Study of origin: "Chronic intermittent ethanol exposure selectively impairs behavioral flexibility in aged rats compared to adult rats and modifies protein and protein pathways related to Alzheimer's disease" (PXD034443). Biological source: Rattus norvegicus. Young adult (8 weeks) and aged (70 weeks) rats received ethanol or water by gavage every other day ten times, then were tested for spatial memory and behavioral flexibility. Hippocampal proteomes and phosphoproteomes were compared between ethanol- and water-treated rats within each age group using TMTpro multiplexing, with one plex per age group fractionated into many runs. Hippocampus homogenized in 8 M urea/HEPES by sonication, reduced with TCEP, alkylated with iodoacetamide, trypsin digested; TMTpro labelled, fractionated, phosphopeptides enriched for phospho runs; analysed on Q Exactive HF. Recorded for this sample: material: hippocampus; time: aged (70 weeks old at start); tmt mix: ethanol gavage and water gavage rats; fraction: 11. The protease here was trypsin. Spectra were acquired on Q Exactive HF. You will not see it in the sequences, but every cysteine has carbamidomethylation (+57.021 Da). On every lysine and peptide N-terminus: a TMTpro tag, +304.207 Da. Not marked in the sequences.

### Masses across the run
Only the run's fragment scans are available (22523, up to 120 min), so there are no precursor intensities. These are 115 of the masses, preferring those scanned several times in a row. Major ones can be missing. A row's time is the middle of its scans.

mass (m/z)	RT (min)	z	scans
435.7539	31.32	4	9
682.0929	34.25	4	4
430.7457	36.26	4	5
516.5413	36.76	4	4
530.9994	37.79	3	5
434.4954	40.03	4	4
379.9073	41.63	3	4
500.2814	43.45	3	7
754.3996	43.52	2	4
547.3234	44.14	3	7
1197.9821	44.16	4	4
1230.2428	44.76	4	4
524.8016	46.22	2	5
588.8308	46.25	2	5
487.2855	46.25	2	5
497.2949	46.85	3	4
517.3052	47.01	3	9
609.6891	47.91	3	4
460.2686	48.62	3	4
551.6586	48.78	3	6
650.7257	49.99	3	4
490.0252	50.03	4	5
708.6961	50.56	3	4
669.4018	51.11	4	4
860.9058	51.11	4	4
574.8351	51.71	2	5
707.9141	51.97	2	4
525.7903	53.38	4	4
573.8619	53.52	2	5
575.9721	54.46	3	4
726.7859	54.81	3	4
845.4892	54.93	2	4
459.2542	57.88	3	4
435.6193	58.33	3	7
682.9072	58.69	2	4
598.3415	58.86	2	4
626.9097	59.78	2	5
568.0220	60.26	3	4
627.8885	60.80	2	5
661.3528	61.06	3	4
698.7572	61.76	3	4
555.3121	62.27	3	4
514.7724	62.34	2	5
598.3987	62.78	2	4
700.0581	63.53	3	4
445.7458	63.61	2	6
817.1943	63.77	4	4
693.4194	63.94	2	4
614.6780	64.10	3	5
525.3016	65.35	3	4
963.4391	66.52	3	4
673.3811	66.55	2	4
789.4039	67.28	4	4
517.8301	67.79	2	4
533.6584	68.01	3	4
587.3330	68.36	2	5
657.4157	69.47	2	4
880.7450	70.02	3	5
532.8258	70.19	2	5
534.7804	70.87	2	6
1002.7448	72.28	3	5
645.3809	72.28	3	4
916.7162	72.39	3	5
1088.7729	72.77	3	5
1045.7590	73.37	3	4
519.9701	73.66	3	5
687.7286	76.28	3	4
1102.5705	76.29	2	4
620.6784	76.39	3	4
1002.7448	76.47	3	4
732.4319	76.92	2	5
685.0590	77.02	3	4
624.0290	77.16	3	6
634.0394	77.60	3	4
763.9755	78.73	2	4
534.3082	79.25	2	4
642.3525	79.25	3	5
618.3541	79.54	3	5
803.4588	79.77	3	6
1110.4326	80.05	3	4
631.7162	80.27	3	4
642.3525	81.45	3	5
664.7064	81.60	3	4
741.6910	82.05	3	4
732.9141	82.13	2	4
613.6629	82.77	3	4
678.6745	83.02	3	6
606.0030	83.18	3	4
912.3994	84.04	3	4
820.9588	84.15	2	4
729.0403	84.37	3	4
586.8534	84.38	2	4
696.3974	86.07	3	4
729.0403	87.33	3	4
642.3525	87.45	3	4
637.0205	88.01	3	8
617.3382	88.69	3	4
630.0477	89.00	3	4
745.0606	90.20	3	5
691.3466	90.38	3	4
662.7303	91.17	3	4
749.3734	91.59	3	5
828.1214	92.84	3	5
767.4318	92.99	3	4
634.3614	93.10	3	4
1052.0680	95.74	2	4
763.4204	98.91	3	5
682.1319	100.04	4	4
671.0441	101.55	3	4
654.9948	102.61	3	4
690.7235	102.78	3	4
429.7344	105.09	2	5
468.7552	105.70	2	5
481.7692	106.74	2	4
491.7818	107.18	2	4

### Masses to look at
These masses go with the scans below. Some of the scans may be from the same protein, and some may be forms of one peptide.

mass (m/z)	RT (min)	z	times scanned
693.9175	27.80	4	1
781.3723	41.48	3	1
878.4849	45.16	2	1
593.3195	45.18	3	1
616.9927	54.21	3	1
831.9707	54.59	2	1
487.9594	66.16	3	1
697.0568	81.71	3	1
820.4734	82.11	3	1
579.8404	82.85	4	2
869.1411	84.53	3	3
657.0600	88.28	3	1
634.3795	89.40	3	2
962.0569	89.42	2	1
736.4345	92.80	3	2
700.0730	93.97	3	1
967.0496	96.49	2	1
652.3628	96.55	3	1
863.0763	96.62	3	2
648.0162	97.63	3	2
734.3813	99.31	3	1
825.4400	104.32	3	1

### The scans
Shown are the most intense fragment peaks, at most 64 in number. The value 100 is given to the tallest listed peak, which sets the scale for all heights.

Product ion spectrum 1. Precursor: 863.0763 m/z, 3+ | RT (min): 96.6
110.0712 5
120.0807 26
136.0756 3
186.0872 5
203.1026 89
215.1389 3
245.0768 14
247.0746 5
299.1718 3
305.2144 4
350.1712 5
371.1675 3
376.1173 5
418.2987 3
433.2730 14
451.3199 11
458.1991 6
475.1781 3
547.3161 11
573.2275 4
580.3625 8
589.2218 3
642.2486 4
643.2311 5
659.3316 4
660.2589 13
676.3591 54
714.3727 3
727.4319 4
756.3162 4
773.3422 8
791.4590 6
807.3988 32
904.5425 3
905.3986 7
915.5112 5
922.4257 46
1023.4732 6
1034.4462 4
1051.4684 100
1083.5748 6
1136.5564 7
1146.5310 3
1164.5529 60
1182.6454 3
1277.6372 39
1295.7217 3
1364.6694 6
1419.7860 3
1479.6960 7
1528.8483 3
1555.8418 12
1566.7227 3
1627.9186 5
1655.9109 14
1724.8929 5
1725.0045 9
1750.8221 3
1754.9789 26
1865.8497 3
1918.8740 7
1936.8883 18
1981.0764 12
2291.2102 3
Matches:
1. QNEMN[+0.9840]ELISDSGQNAITSFPS [99%]
Ion assignments: imm. F (120.0807), internal GQ (186.0872), y2 (203.1026), internal IT (215.1389), internal N[+0.9840]E (245.0768), internal MN[+0.9840] (247.0746), internal NAI (299.1718), tag ion (305.2144), y3 (350.1712), internal GQNA (371.1675), internal EMN[+0.9840] (376.1173), b1 (433.2730), b2 (547.3161), b3-NH3 (659.3316), b3 (676.3591), b4 (807.3988), b5-NH3 (905.3986), b5 (922.4257), a6 (1023.4732), b6-NH3 (1034.4462), b6 (1051.4684), a7 (1136.5564), b7 (1164.5529), b8 (1277.6372), b9 (1364.6694), b10 (1479.6960), b11 (1566.7227), b14 (1865.8497), b15-H2O (1918.8740), b15 (1936.8883)

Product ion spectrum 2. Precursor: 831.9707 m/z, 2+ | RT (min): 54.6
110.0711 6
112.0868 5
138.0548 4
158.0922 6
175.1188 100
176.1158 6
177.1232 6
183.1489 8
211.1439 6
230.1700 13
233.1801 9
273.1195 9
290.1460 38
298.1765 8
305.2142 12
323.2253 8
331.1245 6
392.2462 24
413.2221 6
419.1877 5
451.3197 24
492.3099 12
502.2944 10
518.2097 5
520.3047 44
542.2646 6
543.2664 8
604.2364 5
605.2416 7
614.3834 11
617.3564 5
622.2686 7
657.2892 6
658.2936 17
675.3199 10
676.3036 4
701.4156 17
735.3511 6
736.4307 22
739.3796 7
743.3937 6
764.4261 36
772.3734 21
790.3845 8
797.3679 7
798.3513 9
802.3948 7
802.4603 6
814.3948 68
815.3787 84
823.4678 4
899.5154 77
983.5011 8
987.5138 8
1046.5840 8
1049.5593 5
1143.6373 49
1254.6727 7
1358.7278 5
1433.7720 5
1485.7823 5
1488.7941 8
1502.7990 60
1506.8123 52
Matches:
1. SQPFPTSYK [99%]
Ion assignments: tag ion (305.2142), b1 (392.2462), y1 (451.3197), a2 (492.3099), b2-H2O (502.2944), b2 (520.3047), y2 (614.3834), b3 (617.3564), y3 (701.4156), a4 (736.4307), b4 (764.4261), y4 (802.4603), y5 (899.5154), y6 (1046.5840), b7 (1049.5593), y7 (1143.6373), y8-NH3 (1254.6727)

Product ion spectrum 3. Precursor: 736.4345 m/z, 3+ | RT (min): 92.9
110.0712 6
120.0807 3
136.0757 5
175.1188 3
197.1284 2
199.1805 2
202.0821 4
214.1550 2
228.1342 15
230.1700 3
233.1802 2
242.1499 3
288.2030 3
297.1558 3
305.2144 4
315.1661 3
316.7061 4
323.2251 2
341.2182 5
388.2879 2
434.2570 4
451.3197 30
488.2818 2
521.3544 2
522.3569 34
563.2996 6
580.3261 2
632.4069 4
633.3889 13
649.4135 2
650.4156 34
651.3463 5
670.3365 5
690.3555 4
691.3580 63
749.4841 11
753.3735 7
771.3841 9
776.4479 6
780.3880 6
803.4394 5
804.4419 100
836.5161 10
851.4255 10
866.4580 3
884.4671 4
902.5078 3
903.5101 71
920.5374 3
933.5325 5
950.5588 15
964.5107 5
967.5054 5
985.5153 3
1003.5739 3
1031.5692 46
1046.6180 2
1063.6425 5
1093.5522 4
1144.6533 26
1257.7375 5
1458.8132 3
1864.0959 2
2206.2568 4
Matches:
1. EEQIVQLLNSVQAK [99%]
Ion assignments: internal NS (202.0821), internal QI-CO (214.1550), internal VQ (228.1342), internal QI (242.1499), internal LNS-H2O (297.1558), tag ion (305.2144), internal LNS (315.1661), internal QIV (341.2182), b1 (434.2570), y1 (451.3197), y2 (522.3569), b2 (563.2996), y3-H2O (632.4069), y3-NH3 (633.3889), y3 (650.4156), b3 (691.3580), y4 (749.4841), a4 (776.4479), b4 (804.4419), y5 (836.5161), b5 (903.5101), y6-NH3 (933.5325), y6 (950.5588), a6 (1003.5739), b6 (1031.5692), y7-NH3 (1046.6180), y7 (1063.6425), b7 (1144.6533), b8 (1257.7375), b10 (1458.8132)

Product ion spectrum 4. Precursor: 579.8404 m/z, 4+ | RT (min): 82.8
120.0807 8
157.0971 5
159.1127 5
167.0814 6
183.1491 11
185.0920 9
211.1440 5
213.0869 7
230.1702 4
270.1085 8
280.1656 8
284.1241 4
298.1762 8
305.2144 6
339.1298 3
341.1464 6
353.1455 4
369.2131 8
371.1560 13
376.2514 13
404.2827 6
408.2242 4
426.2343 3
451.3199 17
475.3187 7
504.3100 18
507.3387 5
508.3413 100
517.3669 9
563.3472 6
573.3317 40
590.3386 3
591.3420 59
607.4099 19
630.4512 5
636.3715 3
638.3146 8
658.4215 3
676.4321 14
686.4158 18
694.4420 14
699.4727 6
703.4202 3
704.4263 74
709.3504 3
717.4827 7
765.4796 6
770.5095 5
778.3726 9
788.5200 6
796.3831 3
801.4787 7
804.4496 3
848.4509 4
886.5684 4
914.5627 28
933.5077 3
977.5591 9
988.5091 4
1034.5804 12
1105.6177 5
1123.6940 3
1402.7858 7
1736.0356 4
Matches:
1. AQSLPLPSLAGPDASVGK [99%]
Ion assignments: internal VG (157.0971), internal PS-H2O (167.0814), internal LP-CO (183.1491), internal PS (185.0920), internal LP (211.1440), internal PD (213.0869), internal GPD (270.1085), internal SLP-H2O (280.1656), internal PDA (284.1241), internal SLP (298.1762), tag ion (305.2144), internal AGPD (341.1464), internal PSLA (369.2131), internal PDAS (371.1560), b1 (376.2514), internal QSLP (426.2343), y1 (451.3199), b2 (504.3100), y2 (508.3413), a3 (563.3472), b3-H2O (573.3317), b3 (591.3420), y3 (607.4099), y4-H2O (676.4321), b4-H2O (686.4158), y4 (694.4420), b4 (704.4263), y5 (765.4796), b5 (801.4787), a6 (886.5684), b6 (914.5627), y7 (977.5591), y8 (1034.5804), y9 (1105.6177), y12 (1402.7858)

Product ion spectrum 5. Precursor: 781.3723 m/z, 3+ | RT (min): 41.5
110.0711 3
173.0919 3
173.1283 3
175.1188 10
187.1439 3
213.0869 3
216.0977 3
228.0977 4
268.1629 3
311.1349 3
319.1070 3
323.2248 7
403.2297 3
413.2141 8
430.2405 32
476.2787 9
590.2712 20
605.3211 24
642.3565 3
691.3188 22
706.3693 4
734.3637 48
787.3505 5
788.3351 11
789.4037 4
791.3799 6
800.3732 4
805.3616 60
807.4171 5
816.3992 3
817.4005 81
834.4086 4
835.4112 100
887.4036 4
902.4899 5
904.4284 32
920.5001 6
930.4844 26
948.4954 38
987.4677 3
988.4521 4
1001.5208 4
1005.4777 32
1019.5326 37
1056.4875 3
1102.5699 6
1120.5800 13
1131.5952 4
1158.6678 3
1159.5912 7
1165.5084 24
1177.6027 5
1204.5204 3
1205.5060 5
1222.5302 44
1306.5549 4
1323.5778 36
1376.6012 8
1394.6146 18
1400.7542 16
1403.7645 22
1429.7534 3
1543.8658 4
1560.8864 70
Matches:
1. GNEETLATGCTVNTCPSAR [99%]
Ion assignments: internal AT (173.0919), y1 (175.1188), internal NT (216.0977), internal TGC (319.1070), y4-NH3 (413.2141), y4 (430.2405), b2 (476.2787), y5 (590.2712), b3 (605.3211), y6 (691.3188), a4 (706.3693), b4 (734.3637), y7-H2O (787.3505), y7-NH3 (788.3351), y7 (805.3616), a5 (807.4171), b5-H2O (817.4005), b5 (835.4112), y8-NH3 (887.4036), y8 (904.4284), a6 (920.5001), b6-H2O (930.4844), b6 (948.4954), y9-H2O (987.4677), y9-NH3 (988.4521), b7-H2O (1001.5208), y9 (1005.4777), b7 (1019.5326), b8-H2O (1102.5699), b8 (1120.5800), b9-H2O (1159.5912), y10 (1165.5084), b9 (1177.6027), y11-H2O (1204.5204), y11-NH3 (1205.5060), y11 (1222.5302), y12-NH3 (1306.5549), y12 (1323.5778), y13-H2O (1376.6012), y13 (1394.6146)

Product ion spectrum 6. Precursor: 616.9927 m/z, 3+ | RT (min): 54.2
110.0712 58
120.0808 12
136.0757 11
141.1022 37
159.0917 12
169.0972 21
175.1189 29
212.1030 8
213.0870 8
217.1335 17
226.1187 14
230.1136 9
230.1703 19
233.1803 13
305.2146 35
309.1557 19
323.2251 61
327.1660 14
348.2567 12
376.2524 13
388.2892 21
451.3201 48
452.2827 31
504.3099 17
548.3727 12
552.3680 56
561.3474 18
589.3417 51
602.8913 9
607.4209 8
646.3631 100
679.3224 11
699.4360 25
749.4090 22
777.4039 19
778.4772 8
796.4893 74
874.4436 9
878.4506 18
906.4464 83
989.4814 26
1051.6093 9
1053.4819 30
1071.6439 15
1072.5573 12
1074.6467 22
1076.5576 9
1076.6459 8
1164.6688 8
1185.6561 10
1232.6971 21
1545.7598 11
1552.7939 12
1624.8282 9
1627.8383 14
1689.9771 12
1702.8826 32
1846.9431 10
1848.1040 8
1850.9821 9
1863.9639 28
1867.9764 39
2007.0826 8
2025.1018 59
Matches:
1. FHGMEM[+15.9949]PFTK [99%]
Ion assignments: imm. H (110.0712), imm. F (120.0808), tag ion (305.2146), y1 (451.3201), b1 (452.2827), y2 (552.3680), a2 (561.3474), b2 (589.3417), b3 (646.3631), y3 (699.4360), a4 (749.4090), b4 (777.4039), y4-H2O (778.4772), y4 (796.4893), a5 (878.4506), b5 (906.4464), b6-CH4SO (989.4814), b6 (1053.4819), y6 (1072.5573)

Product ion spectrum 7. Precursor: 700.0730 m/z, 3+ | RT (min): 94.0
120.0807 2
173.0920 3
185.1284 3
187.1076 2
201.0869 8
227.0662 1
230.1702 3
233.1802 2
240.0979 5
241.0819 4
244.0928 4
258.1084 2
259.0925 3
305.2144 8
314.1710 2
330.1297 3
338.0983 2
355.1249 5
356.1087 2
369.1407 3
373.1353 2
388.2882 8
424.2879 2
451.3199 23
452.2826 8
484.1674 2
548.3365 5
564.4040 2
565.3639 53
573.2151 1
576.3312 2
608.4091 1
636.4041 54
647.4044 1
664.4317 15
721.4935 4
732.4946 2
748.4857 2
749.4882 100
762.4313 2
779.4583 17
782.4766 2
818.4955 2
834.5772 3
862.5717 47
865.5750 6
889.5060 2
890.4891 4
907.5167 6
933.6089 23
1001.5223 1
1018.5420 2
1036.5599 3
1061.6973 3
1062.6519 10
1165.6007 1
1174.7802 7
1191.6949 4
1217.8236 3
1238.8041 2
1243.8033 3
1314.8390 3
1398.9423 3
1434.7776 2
Matches:
1. FLALLAEEQDVNK [99%]
Ion assignments: imm. F (120.0807), internal AE-CO (173.0920), internal LA (185.1284), internal AE (201.0869), internal EQ-H2O (240.0979), internal EE-H2O (241.0819), internal QD (244.0928), internal EQ (258.1084), internal EE (259.0925), tag ion (305.2144), internal LAE (314.1710), internal AEE (330.1297), internal EQD-H2O (355.1249), internal EQD (373.1353), a1 (424.2879), y1 (451.3199), b1 (452.2826), y2-NH3 (548.3365), b2 (565.3639), a3 (608.4091), b3 (636.4041), y3-NH3 (647.4044), y3 (664.4317), a4 (721.4935), b4 (749.4882), y4-NH3 (762.4313), y4 (779.4583), a5 (834.5772), b5 (862.5717), y5-H2O (889.5060), y5-NH3 (890.4891), y5 (907.5167), b6 (933.6089), y6-H2O (1018.5420), y6 (1036.5599), b7 (1062.6519), y7 (1165.6007), b8 (1191.6949), b10 (1434.7776)

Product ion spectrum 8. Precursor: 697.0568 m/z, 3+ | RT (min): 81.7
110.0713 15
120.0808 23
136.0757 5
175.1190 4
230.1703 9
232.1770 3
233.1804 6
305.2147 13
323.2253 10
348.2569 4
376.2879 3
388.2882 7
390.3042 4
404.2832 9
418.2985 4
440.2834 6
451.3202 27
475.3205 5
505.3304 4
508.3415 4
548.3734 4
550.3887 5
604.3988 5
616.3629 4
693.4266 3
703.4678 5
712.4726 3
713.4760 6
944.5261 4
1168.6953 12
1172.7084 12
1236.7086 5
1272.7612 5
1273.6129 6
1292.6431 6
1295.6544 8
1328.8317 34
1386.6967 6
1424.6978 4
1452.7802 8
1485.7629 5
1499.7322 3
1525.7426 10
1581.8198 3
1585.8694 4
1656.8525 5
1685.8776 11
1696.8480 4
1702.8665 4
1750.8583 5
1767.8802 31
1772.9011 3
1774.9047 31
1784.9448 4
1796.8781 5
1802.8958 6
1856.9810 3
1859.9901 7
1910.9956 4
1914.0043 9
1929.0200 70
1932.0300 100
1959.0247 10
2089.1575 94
Matches:
1. VTVVLGAQWGDEGK, carrying a sodium ion in place of a proton (+21.982 Da) at an undetermined site [40%]
Ion assignments: tag ion (305.2147), a1 (376.2879), b1 (404.2832), y1 (451.3202), b2 (505.3304), y2 (508.3415), b3 (604.3988), b4 (703.4678), y9 (1273.6129), y10 (1386.6967), b11 (1452.7802), y11 (1485.7629), b12 (1581.8198), y13 (1685.8776), precursor (2089.1575)

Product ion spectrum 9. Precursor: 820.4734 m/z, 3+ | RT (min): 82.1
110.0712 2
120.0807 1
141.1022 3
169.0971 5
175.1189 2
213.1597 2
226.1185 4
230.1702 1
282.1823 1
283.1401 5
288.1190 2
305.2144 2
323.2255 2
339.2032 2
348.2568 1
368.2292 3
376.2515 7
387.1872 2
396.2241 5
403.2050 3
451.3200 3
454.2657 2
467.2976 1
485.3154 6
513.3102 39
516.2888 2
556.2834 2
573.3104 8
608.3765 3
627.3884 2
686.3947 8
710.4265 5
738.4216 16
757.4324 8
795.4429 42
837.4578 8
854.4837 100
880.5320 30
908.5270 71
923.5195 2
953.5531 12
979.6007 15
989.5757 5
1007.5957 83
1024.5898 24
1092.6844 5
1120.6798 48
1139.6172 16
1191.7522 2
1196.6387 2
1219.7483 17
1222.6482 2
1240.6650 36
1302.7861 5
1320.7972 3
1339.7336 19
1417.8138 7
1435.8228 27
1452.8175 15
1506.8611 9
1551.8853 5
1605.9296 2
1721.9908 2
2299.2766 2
Matches:
1. AHPQGLVLVTDAVPALGLGNGR [99%]
Ion assignments: imm. H (110.0712), internal PA-CO (141.1022), internal PA (169.0971), y1 (175.1189), internal LV (213.1597), internal PQ (226.1185), internal PAL (282.1823), internal PQG (283.1401), internal TDA (288.1190), tag ion (305.2144), internal AVPA (339.2032), a1 (348.2568), b1 (376.2515), internal VTDA (387.1872), internal PQGL (396.2241), y4 (403.2050), a2 (485.3154), b2 (513.3102), y5 (516.2888), y6-NH3 (556.2834), y6 (573.3104), internal PQGLVL (608.3765), y7 (686.3947), a4 (710.4265), b4 (738.4216), y8 (757.4324), b5 (795.4429), y9-NH3 (837.4578), y9 (854.4837), a6 (880.5320), b6 (908.5270), y10 (953.5531), a7 (979.6007), b7 (1007.5957), y11 (1024.5898), a8 (1092.6844), b8 (1120.6798), y12 (1139.6172), a9 (1191.7522), b9 (1219.7483), y13-H2O (1222.6482), y13 (1240.6650), b10-H2O (1302.7861), b10 (1320.7972), y14 (1339.7336), b11-H2O (1417.8138), b11 (1435.8228), y15 (1452.8175), b12 (1506.8611), y16 (1551.8853), b13 (1605.9296), y18 (1721.9908)

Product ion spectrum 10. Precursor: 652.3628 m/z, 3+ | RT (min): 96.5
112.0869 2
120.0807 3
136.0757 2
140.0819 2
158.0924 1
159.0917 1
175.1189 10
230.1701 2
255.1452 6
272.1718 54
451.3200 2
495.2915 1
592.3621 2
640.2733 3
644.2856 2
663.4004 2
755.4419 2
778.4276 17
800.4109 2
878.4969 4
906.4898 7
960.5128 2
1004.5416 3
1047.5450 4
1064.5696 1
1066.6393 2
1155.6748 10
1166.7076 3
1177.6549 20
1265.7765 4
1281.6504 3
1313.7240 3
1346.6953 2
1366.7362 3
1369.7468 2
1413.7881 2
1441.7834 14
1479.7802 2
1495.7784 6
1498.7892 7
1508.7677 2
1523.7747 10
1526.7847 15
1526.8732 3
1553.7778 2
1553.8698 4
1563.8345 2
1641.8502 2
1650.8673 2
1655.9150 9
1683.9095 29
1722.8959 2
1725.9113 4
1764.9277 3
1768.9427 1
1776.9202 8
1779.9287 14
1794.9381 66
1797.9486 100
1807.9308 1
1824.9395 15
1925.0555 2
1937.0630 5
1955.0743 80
Matches:
1. SSLADISSLLQIEPR and a sodium ion in place of a proton (+21.982 Da), position not fixed by the fragments [90%]
Ion assignments: imm. R-NH3 (112.0869), y1-NH3 (158.0924), y1 (175.1189), y2-NH3 (255.1452), y2 (272.1718), b3 (592.3621), b4 (663.4004), y6 (755.4419), b5 (800.4109), y10 (1155.6748), b10 (1313.7240), y12-NH3 (1346.6953), a11 (1413.7881), b11 (1441.7834), y14 (1563.8345), a13 (1655.9150), b13 (1683.9095), precursor (1955.0743)

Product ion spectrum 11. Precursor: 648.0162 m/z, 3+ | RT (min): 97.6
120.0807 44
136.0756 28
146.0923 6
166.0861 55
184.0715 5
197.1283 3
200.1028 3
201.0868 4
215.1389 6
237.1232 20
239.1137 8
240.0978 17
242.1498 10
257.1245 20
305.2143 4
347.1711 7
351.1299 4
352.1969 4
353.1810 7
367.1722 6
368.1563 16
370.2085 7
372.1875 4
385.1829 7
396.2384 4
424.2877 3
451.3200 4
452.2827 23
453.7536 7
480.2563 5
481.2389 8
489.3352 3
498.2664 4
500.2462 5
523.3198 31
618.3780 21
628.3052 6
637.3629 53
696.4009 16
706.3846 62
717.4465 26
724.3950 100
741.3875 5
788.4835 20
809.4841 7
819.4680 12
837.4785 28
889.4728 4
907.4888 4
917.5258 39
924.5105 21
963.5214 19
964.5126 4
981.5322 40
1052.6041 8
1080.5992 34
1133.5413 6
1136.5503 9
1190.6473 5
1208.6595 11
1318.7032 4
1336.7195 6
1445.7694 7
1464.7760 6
Matches:
1. FANSLSGVQQQLQAF [99%]
Ion assignments: imm. F (120.0807), y1 (166.0861), internal QA (200.1028), y2 (237.1232), internal QL (242.1498), internal QQ (257.1245), tag ion (305.2143), y3-H2O (347.1711), internal QQL (370.2085), internal SGVQ (372.1875), internal QQQ (385.1829), a1 (424.2877), b1 (452.2827), internal QQQL (498.2664), b2 (523.3198), b3 (637.3629), a4 (696.4009), b4-H2O (706.3846), b4 (724.3950), a5 (809.4841), b5-H2O (819.4680), b5 (837.4785), b6-NH3 (907.4888), b6 (924.5105), b7-H2O (963.5214), b7-NH3 (964.5126), b7 (981.5322), a8 (1052.6041), b8 (1080.5992), b9-H2O (1190.6473), b9 (1208.6595), b10-H2O (1318.7032), b10 (1336.7195), b11 (1464.7760)

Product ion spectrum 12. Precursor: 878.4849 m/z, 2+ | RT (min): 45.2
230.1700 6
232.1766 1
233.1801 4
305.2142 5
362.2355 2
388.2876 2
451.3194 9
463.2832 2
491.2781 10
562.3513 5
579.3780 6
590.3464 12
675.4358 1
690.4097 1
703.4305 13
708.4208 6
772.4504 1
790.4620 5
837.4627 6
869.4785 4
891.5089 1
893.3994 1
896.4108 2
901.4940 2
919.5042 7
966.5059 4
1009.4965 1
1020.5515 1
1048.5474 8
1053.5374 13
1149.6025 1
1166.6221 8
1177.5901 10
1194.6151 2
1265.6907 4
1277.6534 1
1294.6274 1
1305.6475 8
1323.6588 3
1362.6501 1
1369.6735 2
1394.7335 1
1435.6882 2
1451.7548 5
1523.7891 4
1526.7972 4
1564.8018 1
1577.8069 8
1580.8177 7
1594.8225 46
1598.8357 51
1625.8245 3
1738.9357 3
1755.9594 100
Matches:
1. GEVLSEEEQK [99%]
Ion assignments: tag ion (305.2142), b1 (362.2355), y1 (451.3194), a2 (463.2832), b2 (491.2781), a3 (562.3513), y2 (579.3780), b3 (590.3464), a4 (675.4358), y3-H2O (690.4097), b4 (703.4305), y3 (708.4208), b5-H2O (772.4504), b5 (790.4620), y4 (837.4627), precursor-H2O²⁺ (869.4785), a6 (891.5089), b6-H2O (901.4940), b6 (919.5042), y5 (966.5059), a7 (1020.5515), b7 (1048.5474), y6 (1053.5374), y7-NH3 (1149.6025), y7 (1166.6221), b8 (1177.5901), y8 (1265.6907), a9 (1277.6534), b9 (1305.6475), y9 (1394.7335), precursor (1755.9594)

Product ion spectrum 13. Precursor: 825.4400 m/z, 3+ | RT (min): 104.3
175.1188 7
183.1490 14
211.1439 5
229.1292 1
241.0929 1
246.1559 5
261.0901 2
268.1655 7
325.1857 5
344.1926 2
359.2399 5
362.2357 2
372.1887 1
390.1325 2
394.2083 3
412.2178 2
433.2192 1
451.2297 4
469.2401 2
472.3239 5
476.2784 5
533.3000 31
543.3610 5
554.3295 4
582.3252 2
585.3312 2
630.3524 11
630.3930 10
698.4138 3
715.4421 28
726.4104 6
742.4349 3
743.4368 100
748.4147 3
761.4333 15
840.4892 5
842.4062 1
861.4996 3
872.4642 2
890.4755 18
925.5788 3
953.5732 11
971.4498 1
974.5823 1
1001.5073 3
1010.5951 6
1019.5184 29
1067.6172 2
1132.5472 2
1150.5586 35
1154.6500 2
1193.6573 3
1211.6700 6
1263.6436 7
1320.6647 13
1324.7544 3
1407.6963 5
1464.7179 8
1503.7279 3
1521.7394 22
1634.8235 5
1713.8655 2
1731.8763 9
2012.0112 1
Matches:
1. GNGPLPLGGSGLMEEMSALLAR [99%]
Ion assignments: y1 (175.1188), internal PL-CO (183.1490), internal PL (211.1439), y2-NH3 (229.1292), y2 (246.1559), internal ME (261.0901), internal GPL (268.1655), internal PLGG (325.1857), y3 (359.2399), b1 (362.2357), internal MEE (390.1325), internal PLGGS (412.2178), internal PLGGSG (469.2401), y4 (472.3239), b2 (476.2784), b3 (533.3000), y5 (543.3610), b4 (630.3524), y6 (630.3930), a5 (715.4421), b5-NH3 (726.4104), b5 (743.4368), y7 (761.4333), b6 (840.4892), y8-H2O (872.4642), y8 (890.4755), a7 (925.5788), b7 (953.5732), y9-H2O (1001.5073), b8 (1010.5951), y9 (1019.5184), b9 (1067.6172), y10-H2O (1132.5472), y10 (1150.5586), b10 (1154.6500), b11-H2O (1193.6573), b11 (1211.6700), y11 (1263.6436), y12 (1320.6647), b12 (1324.7544), y13 (1407.6963), y14 (1464.7179), y15-H2O (1503.7279), y15 (1521.7394), y16 (1634.8235), b15 (1713.8655), y17 (1731.8763)

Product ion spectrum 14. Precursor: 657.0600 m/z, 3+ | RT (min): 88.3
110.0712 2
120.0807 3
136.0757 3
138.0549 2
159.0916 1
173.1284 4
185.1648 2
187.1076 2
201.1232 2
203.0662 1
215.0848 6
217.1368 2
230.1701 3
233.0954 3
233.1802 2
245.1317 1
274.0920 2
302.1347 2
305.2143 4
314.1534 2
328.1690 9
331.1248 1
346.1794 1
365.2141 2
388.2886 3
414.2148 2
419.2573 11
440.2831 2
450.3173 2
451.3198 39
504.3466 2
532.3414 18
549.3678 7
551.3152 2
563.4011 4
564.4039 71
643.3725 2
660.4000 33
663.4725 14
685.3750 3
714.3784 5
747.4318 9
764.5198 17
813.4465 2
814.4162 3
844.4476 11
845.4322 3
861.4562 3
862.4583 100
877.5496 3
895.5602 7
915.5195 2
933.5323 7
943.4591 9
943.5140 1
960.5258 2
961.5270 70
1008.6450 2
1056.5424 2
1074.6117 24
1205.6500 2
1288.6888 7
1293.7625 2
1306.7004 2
Matches:
1. NLQSDVLMTVIK [99%]
Ion assignments: internal TV-CO (173.1284), internal TV (201.1232), internal SD (203.0662), internal MT-H2O (215.0848), internal LM-CO (217.1368), internal MT (233.0954), internal LM (245.1317), internal SDV (302.1347), tag ion (305.2143), internal LMT-H2O (328.1690), internal QSD (331.1248), internal LMT (346.1794), b1 (419.2573), y1 (451.3198), a2 (504.3466), b2 (532.3414), y2 (564.4039), b3-NH3 (643.3725), b3 (660.4000), y3 (663.4725), b4 (747.4318), y4 (764.5198), b5-H2O (844.4476), b5-NH3 (845.4322), b5 (862.4583), y5-H2O (877.5496), y5 (895.5602), a6 (933.5323), b6-H2O (943.5140), b6 (961.5270), y6 (1008.6450), b7 (1074.6117), b8 (1205.6500), b9-H2O (1288.6888), b9 (1306.7004)

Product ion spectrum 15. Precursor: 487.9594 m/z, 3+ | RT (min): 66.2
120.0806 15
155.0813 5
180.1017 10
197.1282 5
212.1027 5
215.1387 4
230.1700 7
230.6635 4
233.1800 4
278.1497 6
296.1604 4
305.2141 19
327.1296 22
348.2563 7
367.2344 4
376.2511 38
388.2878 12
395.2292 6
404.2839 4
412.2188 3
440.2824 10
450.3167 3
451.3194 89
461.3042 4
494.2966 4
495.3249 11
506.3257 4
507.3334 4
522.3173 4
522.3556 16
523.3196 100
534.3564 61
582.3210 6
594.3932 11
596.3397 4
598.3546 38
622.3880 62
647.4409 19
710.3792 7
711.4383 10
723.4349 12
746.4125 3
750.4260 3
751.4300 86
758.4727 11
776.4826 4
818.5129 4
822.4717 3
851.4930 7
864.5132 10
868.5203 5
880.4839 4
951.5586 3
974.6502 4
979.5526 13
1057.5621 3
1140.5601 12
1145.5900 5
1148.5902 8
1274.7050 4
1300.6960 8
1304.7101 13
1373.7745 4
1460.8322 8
Matches:
1. AFVELM[+15.9949]K [99%]
Ion assignments: imm. F (120.0806), tag ion (305.2141), a1 (348.2563), b1 (376.2511), y1 (451.3194), a2 (495.3249), b2 (523.3196), y2-CH4SO (534.3564), a3 (594.3932), y2 (598.3546), b3 (622.3880), y3-CH4SO (647.4409), y3 (711.4383), a4 (723.4349), b4 (751.4300), y4-CH4SO (776.4826), y4-H2O (822.4717), b5 (864.5132)

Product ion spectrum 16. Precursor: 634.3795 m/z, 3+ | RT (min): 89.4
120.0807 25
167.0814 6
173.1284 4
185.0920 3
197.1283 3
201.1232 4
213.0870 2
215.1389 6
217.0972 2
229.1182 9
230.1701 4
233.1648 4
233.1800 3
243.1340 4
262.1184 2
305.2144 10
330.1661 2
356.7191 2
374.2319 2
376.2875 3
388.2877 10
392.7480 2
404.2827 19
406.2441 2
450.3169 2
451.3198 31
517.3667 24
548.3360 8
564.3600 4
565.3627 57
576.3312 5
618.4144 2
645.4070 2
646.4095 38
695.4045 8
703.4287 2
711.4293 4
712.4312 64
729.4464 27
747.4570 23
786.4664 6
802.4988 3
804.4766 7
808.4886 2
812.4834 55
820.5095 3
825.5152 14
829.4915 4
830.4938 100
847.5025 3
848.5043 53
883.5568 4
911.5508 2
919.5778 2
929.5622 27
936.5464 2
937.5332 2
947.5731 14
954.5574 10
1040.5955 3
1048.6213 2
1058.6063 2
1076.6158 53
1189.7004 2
Matches:
1. VLETTVEIFNK [99%]
Ion assignments: imm. F (120.0807), internal TV-CO (173.1284), internal TV (201.1232), internal LE-CO (215.1389), internal VE (229.1182), internal LE (243.1340), internal FN (262.1184), tag ion (305.2144), internal TVE (330.1661), y3²⁺ (356.7191), a1 (376.2875), b1 (404.2827), y1 (451.3198), b2 (517.3667), y2-NH3 (548.3360), y2 (565.3627), a3 (618.4144), b3 (646.4095), y3-NH3 (695.4045), y3 (712.4312), b4-H2O (729.4464), b4 (747.4570), y4-NH3 (808.4886), a5 (820.5095), y4 (825.5152), b5-H2O (830.4938), b5 (848.5043), a6 (919.5778), b6-H2O (929.5622), y5-H2O (936.5464), y5-NH3 (937.5332), b6 (947.5731), y5 (954.5574), a7 (1048.6213), b7-H2O (1058.6063), b7 (1076.6158), b8 (1189.7004)

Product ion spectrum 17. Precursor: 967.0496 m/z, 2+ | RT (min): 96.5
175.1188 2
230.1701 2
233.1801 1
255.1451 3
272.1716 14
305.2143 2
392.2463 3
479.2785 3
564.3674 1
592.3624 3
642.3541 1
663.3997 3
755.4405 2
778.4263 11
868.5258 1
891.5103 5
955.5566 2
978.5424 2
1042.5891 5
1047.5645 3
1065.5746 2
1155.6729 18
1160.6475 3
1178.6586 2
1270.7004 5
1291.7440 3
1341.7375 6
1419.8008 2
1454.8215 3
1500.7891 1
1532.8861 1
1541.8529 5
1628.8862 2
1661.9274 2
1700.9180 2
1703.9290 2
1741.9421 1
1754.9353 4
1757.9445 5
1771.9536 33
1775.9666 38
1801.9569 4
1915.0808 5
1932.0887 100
Compared with scan 10, the neutral mass is about 21.98 Da lighter. The peaks in common include that scan's b3, b4, y1, y2, y6 and y10. Shifted by that mass: scan 10's b5 to 778.4263, b10 to 1291.7440, b11 to 1419.8008, b13 to 1661.9274, y14 to 1541.8529.
Matches:
1. SSLADISSLLQIEPR [99%]
Ion assignments: y1 (175.1188), y2-NH3 (255.1451), y2 (272.1716), tag ion (305.2143), b1 (392.2463), b2 (479.2785), a3 (564.3674), b3 (592.3624), y5 (642.3541), b4 (663.3997), y6 (755.4405), b5 (778.4263), y7 (868.5258), b6 (891.5103), y8 (955.5566), b7 (978.5424), y9 (1042.5891), b8-H2O (1047.5645), b8 (1065.5746), y10 (1155.6729), b9-H2O (1160.6475), b9 (1178.6586), y11 (1270.7004), b10 (1291.7440), y12 (1341.7375), b11 (1419.8008), y13 (1454.8215), b12 (1532.8861), y14 (1541.8529), b13 (1661.9274), b14-NH3 (1741.9421)

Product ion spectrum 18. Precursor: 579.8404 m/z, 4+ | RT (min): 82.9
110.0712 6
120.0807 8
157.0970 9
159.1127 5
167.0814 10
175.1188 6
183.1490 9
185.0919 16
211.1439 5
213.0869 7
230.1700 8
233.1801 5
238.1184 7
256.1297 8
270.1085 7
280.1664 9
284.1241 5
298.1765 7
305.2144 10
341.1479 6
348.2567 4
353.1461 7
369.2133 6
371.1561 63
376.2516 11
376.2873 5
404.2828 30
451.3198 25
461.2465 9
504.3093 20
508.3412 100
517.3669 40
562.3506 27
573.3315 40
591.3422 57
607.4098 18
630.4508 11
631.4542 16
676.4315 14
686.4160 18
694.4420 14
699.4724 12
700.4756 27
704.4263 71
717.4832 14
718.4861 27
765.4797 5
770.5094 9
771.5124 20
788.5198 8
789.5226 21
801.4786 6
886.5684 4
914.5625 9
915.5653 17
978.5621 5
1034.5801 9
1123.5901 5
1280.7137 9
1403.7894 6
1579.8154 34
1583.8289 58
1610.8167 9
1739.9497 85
Same precursor as scan 4 and at about the same time. Shared peaks include that scan's b5, b6, y1, y2, y3, y4, y5 and y8.
Matches:
1. AQSLPLPSLAGPDASVGK [99%]
Ion assignments: internal GPD (270.1085), internal SLP-H2O (280.1664), internal PDA (284.1241), internal SLP (298.1765), tag ion (305.2144), internal AGPD (341.1479), a1 (348.2567), internal PSLA (369.2133), internal PDAS (371.1561), b1 (376.2516), y1 (451.3198), b2 (504.3093), y2 (508.3412), b3-H2O (573.3315), b3 (591.3422), y3 (607.4098), y4-H2O (676.4315), b4-H2O (686.4160), y4 (694.4420), b4 (704.4263), y5 (765.4797), b5 (801.4786), a6 (886.5684), b6 (914.5625), y8 (1034.5801)

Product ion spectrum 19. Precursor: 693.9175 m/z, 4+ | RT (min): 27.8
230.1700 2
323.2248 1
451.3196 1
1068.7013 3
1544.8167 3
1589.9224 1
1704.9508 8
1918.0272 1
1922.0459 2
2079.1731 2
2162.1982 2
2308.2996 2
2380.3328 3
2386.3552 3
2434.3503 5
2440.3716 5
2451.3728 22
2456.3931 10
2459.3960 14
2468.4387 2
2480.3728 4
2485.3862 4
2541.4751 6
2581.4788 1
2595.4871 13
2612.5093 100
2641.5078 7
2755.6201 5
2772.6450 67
Matches:
1. KRPAENGVEDQGKK [60%]
Ion assignments: y1 (451.3196), y4 (1068.7013), b9 (1589.9224), b10 (1704.9508), precursor (2772.6450)

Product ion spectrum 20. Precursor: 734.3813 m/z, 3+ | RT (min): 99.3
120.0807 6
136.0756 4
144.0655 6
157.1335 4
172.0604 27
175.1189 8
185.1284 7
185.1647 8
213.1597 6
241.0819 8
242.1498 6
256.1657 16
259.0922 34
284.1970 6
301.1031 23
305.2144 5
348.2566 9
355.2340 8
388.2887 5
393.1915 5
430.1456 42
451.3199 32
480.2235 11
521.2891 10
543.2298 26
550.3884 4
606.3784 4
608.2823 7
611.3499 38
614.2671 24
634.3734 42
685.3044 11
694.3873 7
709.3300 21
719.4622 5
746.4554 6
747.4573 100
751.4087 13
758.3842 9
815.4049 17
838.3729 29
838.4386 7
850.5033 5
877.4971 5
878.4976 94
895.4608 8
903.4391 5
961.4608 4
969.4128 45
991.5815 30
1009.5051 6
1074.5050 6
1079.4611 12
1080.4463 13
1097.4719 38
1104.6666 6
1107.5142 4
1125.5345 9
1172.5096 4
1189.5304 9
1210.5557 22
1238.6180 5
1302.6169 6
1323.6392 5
Matches:
1. SELLMIIQMETQSSMR [99%]
Ion assignments: y1 (175.1189), internal IQ (242.1498), tag ion (305.2144), internal IIQ (355.2340), y3 (393.1915), y4 (480.2235), b2 (521.2891), a3 (606.3784), y5 (608.2823), b3 (634.3734), y6 (709.3300), a4 (719.4622), b4 (747.4573), y7 (838.3729), a5 (850.5033), b5 (878.4976), y8 (969.4128), b6 (991.5815), y9-H2O (1079.4611), y9-NH3 (1080.4463), y9 (1097.4719), b7 (1104.6666), y10 (1210.5557), y11 (1323.6392)

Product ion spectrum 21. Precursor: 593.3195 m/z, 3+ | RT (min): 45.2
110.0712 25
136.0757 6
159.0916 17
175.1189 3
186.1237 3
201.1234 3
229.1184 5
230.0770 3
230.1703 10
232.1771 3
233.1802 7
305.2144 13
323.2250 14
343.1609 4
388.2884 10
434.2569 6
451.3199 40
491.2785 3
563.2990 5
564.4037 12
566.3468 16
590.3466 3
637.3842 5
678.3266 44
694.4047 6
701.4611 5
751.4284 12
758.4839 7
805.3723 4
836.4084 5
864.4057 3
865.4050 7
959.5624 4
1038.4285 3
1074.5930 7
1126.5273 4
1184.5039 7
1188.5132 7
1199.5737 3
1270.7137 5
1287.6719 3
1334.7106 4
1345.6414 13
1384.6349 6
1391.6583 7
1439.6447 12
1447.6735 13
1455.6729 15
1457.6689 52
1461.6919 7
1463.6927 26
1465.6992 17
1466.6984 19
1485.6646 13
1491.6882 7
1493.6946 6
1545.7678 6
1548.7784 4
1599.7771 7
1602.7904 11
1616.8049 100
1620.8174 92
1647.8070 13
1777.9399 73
Matches: not identified

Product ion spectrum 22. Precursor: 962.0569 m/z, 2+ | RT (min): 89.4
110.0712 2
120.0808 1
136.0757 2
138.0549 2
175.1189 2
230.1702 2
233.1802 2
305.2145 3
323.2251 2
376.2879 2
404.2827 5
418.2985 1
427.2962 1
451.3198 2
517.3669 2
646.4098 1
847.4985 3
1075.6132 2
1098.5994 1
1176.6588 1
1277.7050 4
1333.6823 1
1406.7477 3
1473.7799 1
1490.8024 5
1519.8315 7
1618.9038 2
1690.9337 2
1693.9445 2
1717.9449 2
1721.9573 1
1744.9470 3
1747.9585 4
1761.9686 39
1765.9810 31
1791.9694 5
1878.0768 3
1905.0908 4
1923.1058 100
Matches:
1. VLETTVEIFNK plus a sodium ion in place of a proton (+21.982 Da), site not determined [40%]
Ion assignments: imm. F (120.0808), tag ion (305.2145), a1 (376.2879), b1 (404.2827), y1 (451.3198), b2 (517.3669), b3 (646.4098), y6 (1075.6132), b7 (1098.5994), y7 (1176.6588), y8 (1277.7050), y9 (1406.7477), y10 (1519.8315), precursor (1923.1058)

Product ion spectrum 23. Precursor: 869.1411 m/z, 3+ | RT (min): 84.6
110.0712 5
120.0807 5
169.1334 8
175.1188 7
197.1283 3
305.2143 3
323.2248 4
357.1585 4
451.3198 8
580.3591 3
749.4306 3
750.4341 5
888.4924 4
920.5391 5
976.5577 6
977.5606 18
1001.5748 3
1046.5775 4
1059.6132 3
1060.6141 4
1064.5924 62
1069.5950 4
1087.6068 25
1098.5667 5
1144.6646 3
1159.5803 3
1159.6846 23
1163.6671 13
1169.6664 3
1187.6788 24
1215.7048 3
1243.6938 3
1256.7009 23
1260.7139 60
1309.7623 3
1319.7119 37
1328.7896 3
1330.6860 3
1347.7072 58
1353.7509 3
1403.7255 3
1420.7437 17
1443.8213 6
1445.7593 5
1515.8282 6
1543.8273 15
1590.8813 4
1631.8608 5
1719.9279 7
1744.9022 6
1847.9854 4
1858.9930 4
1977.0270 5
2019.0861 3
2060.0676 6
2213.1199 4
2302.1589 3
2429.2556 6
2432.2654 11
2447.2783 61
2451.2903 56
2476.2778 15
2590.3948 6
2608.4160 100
Matches:
1. ARPEELSVCPVSGGLSNLLFR [90%]
Ion assignments: imm. F (120.0807), y1 (175.1188), tag ion (305.2143), y6 (749.4306), y9 (976.5577), a7 (1059.6132), b7-H2O (1069.5950), b7 (1087.6068), y18 (1977.0270), y20-NH3 (2213.1199)

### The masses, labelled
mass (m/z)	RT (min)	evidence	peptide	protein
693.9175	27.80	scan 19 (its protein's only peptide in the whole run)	KRPAENGVEDQGKK (uncertain)	Rpf2, if the peptide is right (rests on one peptide)
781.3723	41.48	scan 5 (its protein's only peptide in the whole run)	GNEETLATGCTVNTCPSAR	Polr2m (rests on one peptide)
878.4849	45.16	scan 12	GEVLSEEEQK	Chkb
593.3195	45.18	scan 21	unassigned	-
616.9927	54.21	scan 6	FHGMEM[+15.9949]PFTK	Chkb
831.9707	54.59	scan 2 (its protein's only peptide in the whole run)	SQPFPTSYK	Galc (rests on one peptide)
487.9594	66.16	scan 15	AFVELM[+15.9949]K	Pgm3
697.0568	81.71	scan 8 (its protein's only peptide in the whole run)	VTVVLGAQWGDEGK plus a sodium ion in place of a proton (+21.982 Da), site not determined (only a guess)	Adss2, if the peptide is right (rests on one peptide)
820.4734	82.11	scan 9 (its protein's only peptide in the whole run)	AHPQGLVLVTDAVPALGLGNGR	Amdhd2 (rests on one peptide)
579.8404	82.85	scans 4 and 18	AQSLPLPSLAGPDASVGK	Spectrin beta chain (A6HCB4)
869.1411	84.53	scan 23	ARPEELSVCPVSGGLSNLLFR	Chkb
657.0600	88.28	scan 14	NLQSDVLMTVIK	Dhx36
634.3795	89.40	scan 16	VLETTVEIFNK	Vps35
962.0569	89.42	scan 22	VLETTVEIFNK with a sodium ion in place of a proton (+21.982 Da) (unlocalised) (only a guess)	Vps35, if the peptide is right
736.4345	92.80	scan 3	EEQIVQLLNSVQAK	Dhx36
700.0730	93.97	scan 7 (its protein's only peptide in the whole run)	FLALLAEEQDVNK	Sh3bp1 (rests on one peptide)
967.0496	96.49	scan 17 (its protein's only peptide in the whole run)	SSLADISSLLQIEPR	Tomm34 (rests on one peptide)
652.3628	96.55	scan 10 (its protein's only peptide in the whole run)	SSLADISSLLQIEPR + a sodium ion in place of a proton (+21.982 Da) (site open)	Tomm34 (rests on one peptide)
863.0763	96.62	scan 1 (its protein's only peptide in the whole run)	QNEMN[+0.9840]ELISDSGQNAITSFPS	Gjb6 (rests on one peptide)
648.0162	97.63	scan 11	FANSLSGVQQQLQAF	Spectrin beta chain (A6HCB4)
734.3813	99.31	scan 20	SELLMIIQMETQSSMR	Ipo5
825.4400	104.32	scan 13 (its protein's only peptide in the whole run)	GNGPLPLGGSGLMEEMSALLAR	Enah (rests on one peptide)

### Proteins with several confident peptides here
- Scans 3 and 14: 2 peptides of ATP-dependent DNA/RNA helicase DHX36 (Dhx36, D4A2Z8). These scans cover residues 84-97 and 332-343 of its 1000 residues.
- Scans 4, 11 and 18: 2 peptides of Spectrin beta chain (LOC314251, A6HCB4). These scans cover residues 330-344 and 2316-2333 of its 2347 residues.
- Scans 6, 12 and 23: 3 peptides of Choline/ethanolamine kinase (Chkb, O54783). These scans cover residues 64-84, 174-183 and 323-332 of its 394 residues.